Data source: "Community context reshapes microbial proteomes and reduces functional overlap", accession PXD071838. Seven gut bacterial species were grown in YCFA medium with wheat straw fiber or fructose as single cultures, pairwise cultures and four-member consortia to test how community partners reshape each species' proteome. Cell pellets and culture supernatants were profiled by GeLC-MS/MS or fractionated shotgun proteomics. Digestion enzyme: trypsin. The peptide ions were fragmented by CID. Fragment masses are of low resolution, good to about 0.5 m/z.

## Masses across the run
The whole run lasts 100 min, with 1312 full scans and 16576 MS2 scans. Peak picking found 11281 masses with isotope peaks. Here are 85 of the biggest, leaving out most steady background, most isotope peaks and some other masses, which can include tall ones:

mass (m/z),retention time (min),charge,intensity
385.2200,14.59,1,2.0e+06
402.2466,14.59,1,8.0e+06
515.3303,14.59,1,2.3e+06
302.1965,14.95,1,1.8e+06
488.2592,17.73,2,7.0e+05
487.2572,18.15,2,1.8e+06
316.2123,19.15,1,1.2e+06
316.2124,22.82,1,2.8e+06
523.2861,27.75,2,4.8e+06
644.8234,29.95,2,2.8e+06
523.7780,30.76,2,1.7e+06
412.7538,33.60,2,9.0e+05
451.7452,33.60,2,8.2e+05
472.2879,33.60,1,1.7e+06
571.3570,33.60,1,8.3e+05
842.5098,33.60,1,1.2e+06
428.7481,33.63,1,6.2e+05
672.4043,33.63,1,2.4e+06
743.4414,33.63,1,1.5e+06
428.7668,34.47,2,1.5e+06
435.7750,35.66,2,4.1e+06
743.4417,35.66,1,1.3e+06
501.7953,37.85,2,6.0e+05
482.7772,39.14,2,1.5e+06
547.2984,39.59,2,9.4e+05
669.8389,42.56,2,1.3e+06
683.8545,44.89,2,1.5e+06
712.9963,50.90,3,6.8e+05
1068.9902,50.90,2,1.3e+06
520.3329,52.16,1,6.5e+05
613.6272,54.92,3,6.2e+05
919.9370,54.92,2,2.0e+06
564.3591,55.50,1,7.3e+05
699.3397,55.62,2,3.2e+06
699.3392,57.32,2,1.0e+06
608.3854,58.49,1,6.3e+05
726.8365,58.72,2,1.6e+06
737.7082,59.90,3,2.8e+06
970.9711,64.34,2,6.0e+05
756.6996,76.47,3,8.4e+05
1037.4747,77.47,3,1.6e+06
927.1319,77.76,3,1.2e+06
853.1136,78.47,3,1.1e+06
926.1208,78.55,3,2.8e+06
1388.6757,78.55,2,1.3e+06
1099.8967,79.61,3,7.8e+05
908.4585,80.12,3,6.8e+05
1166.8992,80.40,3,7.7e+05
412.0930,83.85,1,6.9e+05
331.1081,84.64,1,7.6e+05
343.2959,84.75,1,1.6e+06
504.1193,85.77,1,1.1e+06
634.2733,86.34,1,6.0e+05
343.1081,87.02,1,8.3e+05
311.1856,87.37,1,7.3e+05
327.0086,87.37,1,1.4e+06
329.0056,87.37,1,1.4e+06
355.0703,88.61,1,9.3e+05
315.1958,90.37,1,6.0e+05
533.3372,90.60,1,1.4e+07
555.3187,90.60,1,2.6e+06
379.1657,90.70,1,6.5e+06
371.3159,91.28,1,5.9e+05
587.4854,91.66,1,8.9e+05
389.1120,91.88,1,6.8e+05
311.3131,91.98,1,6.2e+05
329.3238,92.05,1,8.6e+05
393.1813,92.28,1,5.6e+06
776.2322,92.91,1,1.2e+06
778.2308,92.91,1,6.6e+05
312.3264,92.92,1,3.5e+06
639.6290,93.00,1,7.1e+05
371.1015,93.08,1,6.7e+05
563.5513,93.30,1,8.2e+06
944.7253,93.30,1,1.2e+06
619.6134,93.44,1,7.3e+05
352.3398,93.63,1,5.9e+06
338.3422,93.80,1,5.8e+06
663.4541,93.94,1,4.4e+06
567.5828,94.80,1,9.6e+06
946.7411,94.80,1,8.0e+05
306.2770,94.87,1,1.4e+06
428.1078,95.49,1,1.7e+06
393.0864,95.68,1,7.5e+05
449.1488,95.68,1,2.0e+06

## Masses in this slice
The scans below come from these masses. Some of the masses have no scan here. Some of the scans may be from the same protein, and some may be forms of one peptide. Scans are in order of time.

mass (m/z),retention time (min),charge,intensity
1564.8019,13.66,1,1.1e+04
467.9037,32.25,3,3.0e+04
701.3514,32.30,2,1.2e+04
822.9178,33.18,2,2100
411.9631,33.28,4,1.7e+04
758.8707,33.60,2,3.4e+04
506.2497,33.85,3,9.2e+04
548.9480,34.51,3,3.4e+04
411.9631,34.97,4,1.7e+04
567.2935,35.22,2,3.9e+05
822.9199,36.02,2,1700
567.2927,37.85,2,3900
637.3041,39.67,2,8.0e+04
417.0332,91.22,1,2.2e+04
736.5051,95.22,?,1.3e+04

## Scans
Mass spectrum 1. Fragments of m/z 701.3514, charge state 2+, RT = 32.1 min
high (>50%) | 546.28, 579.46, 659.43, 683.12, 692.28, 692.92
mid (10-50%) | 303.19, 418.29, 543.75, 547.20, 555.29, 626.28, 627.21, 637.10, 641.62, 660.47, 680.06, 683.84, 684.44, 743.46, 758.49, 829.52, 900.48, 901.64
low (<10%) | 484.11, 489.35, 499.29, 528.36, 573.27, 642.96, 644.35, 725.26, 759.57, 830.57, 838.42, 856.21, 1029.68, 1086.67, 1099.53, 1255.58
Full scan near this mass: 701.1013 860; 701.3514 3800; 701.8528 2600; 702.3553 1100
Annotated peaks:
y2 +RK	303.19
y3 +D	418.29
y4 +A	489.35
y5 +G	546.28
y6 +L	659.43
y7 +V	758.49
y8 +A	829.52
y9 +A	900.48
y10 +E	1029.68
y11 +G	1086.67
y11^2	543.75
y12^2 +A	579.46
y13^2 +D	637.10
b6	573.27
b7 +A	644.35
b8 +V	743.46
b12	1099.53
b13 +R	1255.58
y5-H2O	528.36
b5-H2O	484.11
b6-H2O	555.29
b7-H2O	626.28
b8-H2O	725.26
b9-H2O	838.42
precursor-H2O^2	692.28
y5 iso1	547.20
b7-H2O iso1	627.21
y6 iso1	660.47
y7 iso1	759.57
y8 iso1	830.57
y9 iso1	901.64
Best candidate: EDAGEAAVLGADRK 0.99

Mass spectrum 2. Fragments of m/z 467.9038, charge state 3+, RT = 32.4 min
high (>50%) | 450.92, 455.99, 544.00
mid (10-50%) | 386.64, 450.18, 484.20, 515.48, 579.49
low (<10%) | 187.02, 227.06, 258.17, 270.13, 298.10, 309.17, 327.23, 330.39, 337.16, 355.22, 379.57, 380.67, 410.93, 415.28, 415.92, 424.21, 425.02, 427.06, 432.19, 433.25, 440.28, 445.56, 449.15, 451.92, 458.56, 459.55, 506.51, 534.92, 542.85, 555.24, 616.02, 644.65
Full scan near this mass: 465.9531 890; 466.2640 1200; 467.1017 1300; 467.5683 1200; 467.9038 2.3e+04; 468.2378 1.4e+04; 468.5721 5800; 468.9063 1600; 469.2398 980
Annotated peaks:
y8^2	415.28
y9^2 +A	450.92
y10^2 +E	515.48
y11^2 +G	544.00
y12^2 +A	579.49
y12^3	386.64
b2-H2O	227.06
b3-H2O	298.10
b4-H2O	355.22
b6-H2O	555.24
Best candidate: EDAGEAAVLGADRK 0.99

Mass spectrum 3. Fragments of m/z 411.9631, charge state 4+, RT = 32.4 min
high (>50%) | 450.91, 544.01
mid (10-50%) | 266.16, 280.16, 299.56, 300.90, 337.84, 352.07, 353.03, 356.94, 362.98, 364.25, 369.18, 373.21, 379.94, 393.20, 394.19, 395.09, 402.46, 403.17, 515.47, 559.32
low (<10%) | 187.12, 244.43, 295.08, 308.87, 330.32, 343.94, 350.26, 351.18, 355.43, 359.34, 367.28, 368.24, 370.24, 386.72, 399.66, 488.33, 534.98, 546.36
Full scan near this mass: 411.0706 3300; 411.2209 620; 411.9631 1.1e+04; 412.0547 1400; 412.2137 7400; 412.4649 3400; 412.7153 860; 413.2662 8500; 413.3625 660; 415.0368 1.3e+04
Compared with scan 2, the neutral mass is about 243.13 Da heavier. Shared peaks include scan 2's y9^2, y10^2 and y11^2.
Annotated peaks:
y5	546.36
y6^2 +L	330.32
y7^2 +V	379.94
y9^2 +AA	450.91
y10^2 +E	515.47
y11^2 +G	544.01
y11^3	362.98
b3 +SRE	373.21
b3^2	187.12
b4 +D	488.33
b5 +A	559.32
b5^2	280.16
b6^2 +G	308.87
Best candidate: SREDAGEAAVLGADRK 0.99

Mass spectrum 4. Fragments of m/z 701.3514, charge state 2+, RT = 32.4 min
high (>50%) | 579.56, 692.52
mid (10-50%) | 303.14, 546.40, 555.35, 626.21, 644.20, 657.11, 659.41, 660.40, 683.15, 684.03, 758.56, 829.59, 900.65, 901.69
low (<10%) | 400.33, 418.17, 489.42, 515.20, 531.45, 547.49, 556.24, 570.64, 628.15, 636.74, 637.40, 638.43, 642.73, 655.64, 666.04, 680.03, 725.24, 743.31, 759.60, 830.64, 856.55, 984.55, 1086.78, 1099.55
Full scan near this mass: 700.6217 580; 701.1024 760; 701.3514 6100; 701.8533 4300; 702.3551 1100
The same precursor as scan 1 and at about the same time. Recurring here: scan 1's y5, y6, y7, y8, y9, y11, y12^2 and y13^2.
Annotated peaks:
y2 +RK	303.14
y3 +D	418.17
y4 +A	489.42
y5 +G	546.40
y6 +L	659.41
y7 +V	758.56
y8 +A	829.59
y9 +A	900.65
y11 +GE	1086.78
y12^2 +A	579.56
y13^2 +D	636.74
b7	644.20
b8 +V	743.31
b9 +L	856.55
b11 +GA	984.55
b12 +D	1099.55
y3-H2O	400.33
b6-H2O	555.35
b7-H2O	626.21
b8-H2O	725.24
precursor-H2O^2	692.52
y5 iso1	547.49
b6-H2O iso1	556.24
y6 iso1	660.40
y7 iso1	759.60
y8 iso1	830.64
y9 iso1	901.69
Best candidate: EDAGEAAVLGADRK 0.99

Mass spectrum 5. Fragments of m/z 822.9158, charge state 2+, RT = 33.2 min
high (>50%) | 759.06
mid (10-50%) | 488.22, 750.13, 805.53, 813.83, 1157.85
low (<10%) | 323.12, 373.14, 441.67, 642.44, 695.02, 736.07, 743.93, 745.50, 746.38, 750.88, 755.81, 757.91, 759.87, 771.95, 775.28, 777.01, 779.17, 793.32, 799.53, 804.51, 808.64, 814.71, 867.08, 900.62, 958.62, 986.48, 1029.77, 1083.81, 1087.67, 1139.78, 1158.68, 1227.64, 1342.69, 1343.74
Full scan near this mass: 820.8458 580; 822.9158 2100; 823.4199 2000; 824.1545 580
Relative to scan 1, the neutral mass is about 243.13 Da heavier. Recurring here: that scan's y9 and y10. Moved by the same mass: that scan's b8 to 986.48 (b10 here), b12 to 1342.69 (b14 here).
Annotated peaks:
y9	900.62
y10 +E	1029.77
y12 +AG	1157.85
b3 +SRE	373.14
b4 +D	488.22
b7 +AGE	745.50
b10 +AAV	986.48
b13 +LGA	1227.64
b14 +D	1342.69
b15^2 +R	750.13
y6-NH3	642.44
b8-NH3	799.53
precursor-H2O^2	813.83
y12 iso1	1158.68
Best candidate: SREDAGEAAVLGADRK 0.99

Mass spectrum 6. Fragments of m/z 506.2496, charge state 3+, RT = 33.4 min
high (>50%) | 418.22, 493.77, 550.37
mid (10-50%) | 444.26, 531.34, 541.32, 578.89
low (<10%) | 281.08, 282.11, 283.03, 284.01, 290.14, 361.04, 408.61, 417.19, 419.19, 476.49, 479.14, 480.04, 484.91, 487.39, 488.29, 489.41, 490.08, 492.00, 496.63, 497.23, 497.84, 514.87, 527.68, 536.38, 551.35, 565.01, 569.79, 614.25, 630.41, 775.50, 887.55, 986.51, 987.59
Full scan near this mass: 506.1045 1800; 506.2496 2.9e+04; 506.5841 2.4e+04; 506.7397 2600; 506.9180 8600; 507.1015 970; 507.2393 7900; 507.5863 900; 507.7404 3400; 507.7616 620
Annotated peaks:
y2 +DR	290.14
y3 +A	361.04
y4 +G	418.22
y5 +L	531.34
y6 +V	630.41
b4	488.29
b9	887.55
b9^2	444.26
b10 +V	986.51
b10^2	493.77
b11^2 +L	550.37
b12^2 +G	578.89
b13^2 +A	614.25
b10-H2O^2	484.91
b5-H2O or b11-H2O^2	541.32
y4 iso1	419.19
b10 iso1	987.59
Best candidate: SREDAGEAAVLGADR 0.99

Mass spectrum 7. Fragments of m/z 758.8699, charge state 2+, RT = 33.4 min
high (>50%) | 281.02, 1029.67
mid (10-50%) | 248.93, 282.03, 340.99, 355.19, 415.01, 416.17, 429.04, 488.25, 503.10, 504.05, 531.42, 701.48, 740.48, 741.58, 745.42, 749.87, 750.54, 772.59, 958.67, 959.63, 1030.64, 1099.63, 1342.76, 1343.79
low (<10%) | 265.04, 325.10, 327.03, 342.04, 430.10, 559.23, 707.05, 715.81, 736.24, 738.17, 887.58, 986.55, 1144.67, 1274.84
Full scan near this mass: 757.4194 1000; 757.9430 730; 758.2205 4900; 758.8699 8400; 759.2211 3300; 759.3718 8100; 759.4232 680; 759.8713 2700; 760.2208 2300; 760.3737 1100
The same neutral mass as scan 6, at another charge and at about the same time. Shared peaks include scan 6's b4, b9, b10 and y5.
Annotated peaks:
y5	531.42
y7 +AV	701.48
y8 +A	772.59
y10 +GE	958.67
y11 +A	1029.67
y12 +D	1144.67
y14^2 +RE	715.81
b4	488.25
b5 +A	559.23
b7 +GE	745.42
b9 +AA	887.58
b10 +V	986.55
b11 +L	1099.63
b14 +GAD	1342.76
b3-H2O	355.19
precursor-H2O^2	749.87
y10 iso1	959.63
y11 iso1	1030.64
b14 iso1	1343.79
Best candidate: SREDAGEAAVLGADR 0.99

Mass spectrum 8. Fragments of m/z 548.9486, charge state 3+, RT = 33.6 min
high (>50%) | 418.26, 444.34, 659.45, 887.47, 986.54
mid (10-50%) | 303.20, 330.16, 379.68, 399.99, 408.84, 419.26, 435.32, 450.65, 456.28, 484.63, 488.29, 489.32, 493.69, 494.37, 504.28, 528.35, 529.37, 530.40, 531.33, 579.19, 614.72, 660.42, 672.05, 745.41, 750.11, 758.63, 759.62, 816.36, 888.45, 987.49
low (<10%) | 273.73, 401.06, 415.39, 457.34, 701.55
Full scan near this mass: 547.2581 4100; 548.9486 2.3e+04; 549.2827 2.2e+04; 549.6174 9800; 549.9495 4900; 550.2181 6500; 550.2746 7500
The same neutral mass as scan 5, at another charge and at about the same time. The peaks in common include that scan's b4, b7, b10 and b15^2.
Annotated peaks:
y2 +RK	303.20
y3 +D	418.26
y4 +A	489.32
y5^2 +G	273.73
y6 +L	659.45
y7 +V	758.63
y8^2 +A	415.39
y14^2	701.55
b4	488.29
b7 +AGE	745.41
b8 +A	816.36
b8^2	408.84
b9 +A	887.47
b9^2	444.34
b10 +V	986.54
b10^2	493.69
b13^2 +LGA	614.72
b14^2 +D	672.05
b15^2 +R	750.11
y5-H2O	528.35
b9-H2O^2	435.32
a5	531.33
b12^2 or y12^2	579.19
y3 iso1	419.26
y6 iso1	660.42
y7 iso1	759.62
b9 iso1	888.45
b10 iso1	987.49
Best candidate: SREDAGEAAVLGADRK 0.99

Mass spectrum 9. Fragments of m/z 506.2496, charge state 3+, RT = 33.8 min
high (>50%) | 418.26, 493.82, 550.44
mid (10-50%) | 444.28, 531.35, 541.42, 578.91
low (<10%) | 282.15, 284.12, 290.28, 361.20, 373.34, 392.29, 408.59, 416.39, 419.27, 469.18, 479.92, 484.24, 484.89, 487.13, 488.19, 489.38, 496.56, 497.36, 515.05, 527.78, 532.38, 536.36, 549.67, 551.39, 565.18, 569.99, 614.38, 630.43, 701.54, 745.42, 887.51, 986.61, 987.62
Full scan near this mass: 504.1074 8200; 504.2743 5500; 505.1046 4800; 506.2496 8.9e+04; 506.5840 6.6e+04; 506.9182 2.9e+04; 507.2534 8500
The same precursor as scan 6 and at about the same time. Recurring here: that scan's b11^2, b12^2, b13^2, y2, y3, y4, y5 and y6.
Annotated peaks:
y2 +DR	290.28
y3 +A	361.20
y4 +G	418.26
y5 +L	531.35
y6 +V	630.43
y7 +A	701.54
y10^2 +GEA	479.92
b4	488.19
b7 +AGE	745.42
b9 +AA	887.51
b9^2	444.28
b10 +V	986.61
b10^2	493.82
b11^2 +L	550.44
b12^2 +G	578.91
b13^2 +A	614.38
b10-H2O^2	484.89
b12-H2O^2	569.99
b11-H2O^2 or b5-H2O	541.42
y4 iso1	419.27
b4 iso1	489.38
y5 iso1	532.38
b10 iso1	987.62
Best candidate: SREDAGEAAVLGADR 0.99

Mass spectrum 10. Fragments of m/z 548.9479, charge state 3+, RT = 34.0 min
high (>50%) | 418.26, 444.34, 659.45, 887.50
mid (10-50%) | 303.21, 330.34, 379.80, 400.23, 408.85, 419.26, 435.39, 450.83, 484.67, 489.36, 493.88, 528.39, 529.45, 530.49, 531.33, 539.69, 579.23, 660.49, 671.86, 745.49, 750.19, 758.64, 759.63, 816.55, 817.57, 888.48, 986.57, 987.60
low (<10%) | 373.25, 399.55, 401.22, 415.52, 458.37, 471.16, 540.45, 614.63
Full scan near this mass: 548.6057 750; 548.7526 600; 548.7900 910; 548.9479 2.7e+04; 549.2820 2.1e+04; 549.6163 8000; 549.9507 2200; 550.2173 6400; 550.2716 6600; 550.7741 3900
Same neutral mass as scan 3, at another charge, but 2 min later. Shared peaks include scan 3's b3, y6^2, y7^2 and y9^2.
Annotated peaks:
y2 +RK	303.21
y3 +D	418.26
y4 +A	489.36
y6 +LG	659.45
y6^2	330.34
y7 +V	758.64
y7^2	379.80
y8^2 +A	415.52
y9^2 +A	450.83
b3 +SRE	373.25
b7	745.49
b8 +A	816.55
b8^2	408.85
b9 +A	887.50
b9^2	444.34
b10 +V	986.57
b10^2	493.88
b13^2 +LGA	614.63
b14^2 +D	671.86
b15^2 +R	750.19
y5-H2O	528.39
b9-H2O^2	435.39
a5	531.33
b12^2 or y12^2	579.23
y3 iso1	419.26
y6 iso1	660.49
y7 iso1	759.63
b8 iso1	817.57
b9 iso1	888.48
b10 iso1	987.60
Best candidate: SREDAGEAAVLGADRK 0.99

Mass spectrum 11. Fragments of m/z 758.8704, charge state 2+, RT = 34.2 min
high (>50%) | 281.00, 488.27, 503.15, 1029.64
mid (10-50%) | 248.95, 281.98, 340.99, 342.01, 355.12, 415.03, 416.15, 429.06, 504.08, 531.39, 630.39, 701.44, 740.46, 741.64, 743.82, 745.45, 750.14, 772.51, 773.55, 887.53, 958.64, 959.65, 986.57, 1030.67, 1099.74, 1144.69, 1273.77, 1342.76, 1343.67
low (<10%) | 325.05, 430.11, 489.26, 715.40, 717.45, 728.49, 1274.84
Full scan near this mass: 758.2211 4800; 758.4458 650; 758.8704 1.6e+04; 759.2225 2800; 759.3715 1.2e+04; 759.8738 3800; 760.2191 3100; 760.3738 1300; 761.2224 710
The same neutral mass as scan 6, in a different charge state. Shared peaks include that scan's b4, b9, b10, y5 and y6.
Annotated peaks:
y5	531.39
y6 +V	630.39
y7 +A	701.44
y8 +A	772.51
y10 +GE	958.64
y11 +A	1029.64
y12 +D	1144.69
y13 +E	1273.77
y14^2 +R	715.40
b4	488.27
b7 +AGE	745.45
b9 +AA	887.53
b10 +V	986.57
b11 +L	1099.74
b14 +GAD	1342.76
b7-NH3	728.49
a7	717.45
precursor-H2O^2	750.14
b4 iso1	489.26
y8 iso1	773.55
y10 iso1	959.65
y11 iso1	1030.67
y13 iso1	1274.84
b14 iso1	1343.67
Best candidate: SREDAGEAAVLGADR 0.99

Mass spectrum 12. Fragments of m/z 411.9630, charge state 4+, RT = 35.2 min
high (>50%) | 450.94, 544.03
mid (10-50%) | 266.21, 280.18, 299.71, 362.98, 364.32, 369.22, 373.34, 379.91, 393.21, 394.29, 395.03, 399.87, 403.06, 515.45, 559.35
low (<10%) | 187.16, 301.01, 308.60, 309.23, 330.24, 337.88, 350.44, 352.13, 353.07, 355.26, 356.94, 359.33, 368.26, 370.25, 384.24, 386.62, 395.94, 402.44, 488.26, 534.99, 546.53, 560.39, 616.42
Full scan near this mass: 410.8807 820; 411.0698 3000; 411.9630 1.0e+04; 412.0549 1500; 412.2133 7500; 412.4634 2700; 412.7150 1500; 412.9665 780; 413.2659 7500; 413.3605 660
The same precursor as scan 3, but 3 min later. Recurring here: that scan's b4, b5, b5^2, y7^2, y9^2, y10^2, y11^2 and y11^3.
Annotated peaks:
y7^2	379.91
y9^2 +AA	450.94
y10^2 +E	515.45
y11^2 +G	544.03
y11^3	362.98
b4	488.26
b5 +A	559.35
b5^2	280.18
b6 +G	616.42
b3-H2O	355.26
b8-H2O^2	399.87
b7^2 or b3	373.34
b5 iso1	560.39
Best candidate: SREDAGEAAVLGADRK 0.99

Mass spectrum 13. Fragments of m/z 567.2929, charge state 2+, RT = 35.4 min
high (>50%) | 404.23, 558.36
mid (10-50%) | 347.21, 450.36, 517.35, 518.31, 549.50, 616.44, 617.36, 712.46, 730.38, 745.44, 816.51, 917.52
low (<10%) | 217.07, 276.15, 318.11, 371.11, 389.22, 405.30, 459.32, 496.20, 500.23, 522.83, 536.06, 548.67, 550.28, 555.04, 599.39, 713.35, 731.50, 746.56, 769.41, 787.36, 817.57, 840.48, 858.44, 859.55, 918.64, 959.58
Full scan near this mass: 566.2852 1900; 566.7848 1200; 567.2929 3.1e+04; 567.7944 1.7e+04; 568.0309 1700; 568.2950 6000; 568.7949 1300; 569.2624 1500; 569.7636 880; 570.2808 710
Annotated peaks:
y2 +TR	276.15
y3 +A	347.21
y4 +G	404.23
y5 +L	517.35
y6 +V	616.44
y7 +E	745.44
y8 +A	816.51
y9 +T	917.52
y9^2	459.32
b2 +TD	217.07
b3 +T	318.11
b4 +A	389.22
b7 +EVL	730.38
b8 +G	787.36
b9 +A	858.44
b10 +T	959.58
y6-NH3	599.39
y9-H2O^2	450.36
b4-H2O	371.11
b7-H2O	712.46
b8-H2O	769.41
b9-H2O	840.48
precursor-H2O^2	558.36
y4 iso1	405.30
b7-H2O iso1	713.35
b7 iso1	731.50
y7 iso1	746.56
y8 iso1	817.57
b9 iso1	859.55
y9 iso1	918.64
Best candidate: TDTAEVLGATR 0.99

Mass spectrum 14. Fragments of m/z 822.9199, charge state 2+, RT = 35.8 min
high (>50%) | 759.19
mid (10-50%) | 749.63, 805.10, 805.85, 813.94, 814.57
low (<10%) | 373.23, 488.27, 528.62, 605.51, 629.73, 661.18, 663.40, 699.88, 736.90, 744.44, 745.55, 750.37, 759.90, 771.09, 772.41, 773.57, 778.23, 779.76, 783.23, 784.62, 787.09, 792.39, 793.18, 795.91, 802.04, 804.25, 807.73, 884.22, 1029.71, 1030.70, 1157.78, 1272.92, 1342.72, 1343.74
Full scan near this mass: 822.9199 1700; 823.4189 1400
Same precursor as scan 5, but 3 min later. Recurring here: scan 5's b3, b4, b7, b14, y10 and y12.
Annotated peaks:
y10	1029.71
y12 +AG	1157.78
y13 +D	1272.92
y15^2 +RE	779.76
b3 +SRE	373.23
b4 +D	488.27
b7 +AGE	745.55
b14	1342.72
precursor-H2O^2	813.94
b14 iso1	1343.74
Best candidate: SREDAGEAAVLGADRK 0.90

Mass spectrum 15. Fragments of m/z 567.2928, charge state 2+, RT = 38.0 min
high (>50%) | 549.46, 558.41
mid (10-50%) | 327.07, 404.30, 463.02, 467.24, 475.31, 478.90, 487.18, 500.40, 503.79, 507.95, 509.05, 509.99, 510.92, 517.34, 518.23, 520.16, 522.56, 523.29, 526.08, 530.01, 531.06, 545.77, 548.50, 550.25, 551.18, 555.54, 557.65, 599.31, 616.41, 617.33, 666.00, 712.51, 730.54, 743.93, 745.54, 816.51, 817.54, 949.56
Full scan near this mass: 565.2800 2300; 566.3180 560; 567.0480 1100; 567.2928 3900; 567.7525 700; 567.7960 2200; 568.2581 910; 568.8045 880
Same precursor as scan 13, but 3 min later. The peaks in common include that scan's b7, y4, y5, y6, y7 and y8.
Annotated peaks:
y4	404.30
y5 +L	517.34
y6 +V	616.41
y7 +E	745.54
y8 +A	816.51
b7	730.54
b6-H2O	599.31
precursor-H2O^2	558.41
y8 iso1	817.54
Best candidate: TDTAEVLGATR 0.99

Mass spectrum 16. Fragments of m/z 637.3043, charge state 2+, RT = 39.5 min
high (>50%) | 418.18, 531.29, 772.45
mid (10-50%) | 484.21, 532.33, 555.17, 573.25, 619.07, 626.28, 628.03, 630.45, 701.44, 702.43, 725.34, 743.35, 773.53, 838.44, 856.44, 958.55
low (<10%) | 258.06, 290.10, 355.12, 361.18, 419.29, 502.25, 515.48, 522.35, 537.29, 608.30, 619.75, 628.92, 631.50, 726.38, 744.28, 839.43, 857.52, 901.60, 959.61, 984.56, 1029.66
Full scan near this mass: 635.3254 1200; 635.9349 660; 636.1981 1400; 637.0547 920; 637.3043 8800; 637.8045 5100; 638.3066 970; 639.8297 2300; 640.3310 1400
Relative to scan 1, the neutral mass is about 128.09 Da lighter. Recurring here: that scan's b6 and b8. Moved by the same mass: that scan's y3 to 290.10 (y2 here), y4 to 361.18 (y3 here), y5 to 418.18 (y4 here), y6 to 531.29 (y5 here), y7 to 630.45 (y6 here).
Annotated peaks:
y2 +DR	290.10
y3 +A	361.18
y4 +G	418.18
y5 +L	531.29
y6 +V	630.45
y7 +A	701.44
y8 +A	772.45
y9 +E	901.60
y10 +G	958.55
y11 +A	1029.66
y11^2	515.48
b5	502.25
b6 +A	573.25
b8 +AV	743.35
b9 +L	856.44
b11 +GA	984.56
b4-H2O	355.12
b5-H2O	484.21
b6-H2O	555.17
b7-H2O	626.28
b8-H2O	725.34
b9-H2O	838.44
y4 iso1	419.29
y5 iso1	532.33
y6 iso1	631.50
y7 iso1	702.43
b8-H2O iso1	726.38
b8 iso1	744.28
y8 iso1	773.53
b9 iso1	857.52
y10 iso1	959.61
Best candidate: EDAGEAAVLGADR 0.99

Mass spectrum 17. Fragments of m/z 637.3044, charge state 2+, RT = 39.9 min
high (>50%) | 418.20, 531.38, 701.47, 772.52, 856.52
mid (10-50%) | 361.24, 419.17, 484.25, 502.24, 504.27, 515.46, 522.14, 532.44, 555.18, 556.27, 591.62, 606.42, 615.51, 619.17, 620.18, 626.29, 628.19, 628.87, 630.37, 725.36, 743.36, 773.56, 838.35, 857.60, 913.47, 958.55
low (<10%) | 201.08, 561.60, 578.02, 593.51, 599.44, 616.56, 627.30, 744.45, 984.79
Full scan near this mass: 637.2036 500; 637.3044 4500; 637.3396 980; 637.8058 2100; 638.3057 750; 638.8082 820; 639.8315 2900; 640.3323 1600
Same precursor as scan 16 and at about the same time. Recurring here: that scan's y3, y4, y5, y6, y7, y8, y10 and y11^2.
Annotated peaks:
y3 +ADR	361.24
y4 +G	418.20
y5 +L	531.38
y6 +V	630.37
y7 +A	701.47
y8 +A	772.52
y10 +GE	958.55
y11^2 +A	515.46
b5	502.24
b8 +AAV	743.36
b9 +L	856.52
b10 +G	913.47
b5-H2O	484.25
b6-H2O	555.18
b7-H2O	626.29
b8-H2O	725.36
b9-H2O	838.35
precursor-H2O^2	628.19
y4 iso1	419.17
y5 iso1	532.44
b7-H2O iso1	627.30
b8 iso1	744.45
y8 iso1	773.56
b9 iso1	857.60
Best candidate: EDAGEAAVLGADR 0.99

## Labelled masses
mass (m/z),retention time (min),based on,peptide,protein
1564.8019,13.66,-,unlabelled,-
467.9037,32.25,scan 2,EDAGEAAVLGADRK,LPXTG-motif cell wall anchor domain-containing protein (A0A1M6FNZ2)
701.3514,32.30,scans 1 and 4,EDAGEAAVLGADRK,LPXTG-motif cell wall anchor domain-containing protein (A0A1M6FNZ2)
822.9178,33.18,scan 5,SREDAGEAAVLGADRK,LPXTG-motif cell wall anchor domain-containing protein (A0A1M6FNZ2)
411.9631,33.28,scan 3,SREDAGEAAVLGADRK,LPXTG-motif cell wall anchor domain-containing protein (A0A1M6FNZ2)
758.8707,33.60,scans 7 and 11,SREDAGEAAVLGADR,LPXTG-motif cell wall anchor domain-containing protein (A0A1M6FNZ2)
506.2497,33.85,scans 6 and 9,SREDAGEAAVLGADR,LPXTG-motif cell wall anchor domain-containing protein (A0A1M6FNZ2)
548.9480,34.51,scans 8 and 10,SREDAGEAAVLGADRK,LPXTG-motif cell wall anchor domain-containing protein (A0A1M6FNZ2)
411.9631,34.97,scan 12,SREDAGEAAVLGADRK,LPXTG-motif cell wall anchor domain-containing protein (A0A1M6FNZ2)
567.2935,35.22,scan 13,TDTAEVLGATR,LPXTG-motif cell wall anchor domain-containing protein (A0A1M6FNZ2)
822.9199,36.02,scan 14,SREDAGEAAVLGADRK,LPXTG-motif cell wall anchor domain-containing protein (A0A1M6FNZ2)
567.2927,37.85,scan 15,TDTAEVLGATR,LPXTG-motif cell wall anchor domain-containing protein (A0A1M6FNZ2)
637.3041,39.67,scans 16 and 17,EDAGEAAVLGADR,LPXTG-motif cell wall anchor domain-containing protein (A0A1M6FNZ2)
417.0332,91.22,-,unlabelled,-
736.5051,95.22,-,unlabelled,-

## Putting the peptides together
- Scans 1, 2, 3, 4, 5, 6, 7, 8, 9, 10, 11, 12, 13, 14, 15, 16 and 17: 5 peptides of LPXTG-motif cell wall anchor domain-containing protein (SAMN02745229_03947, A0A1M6FNZ2, Butyrivibrio fibrisolvens). These scans cover residues 31-57 of its 246 residues.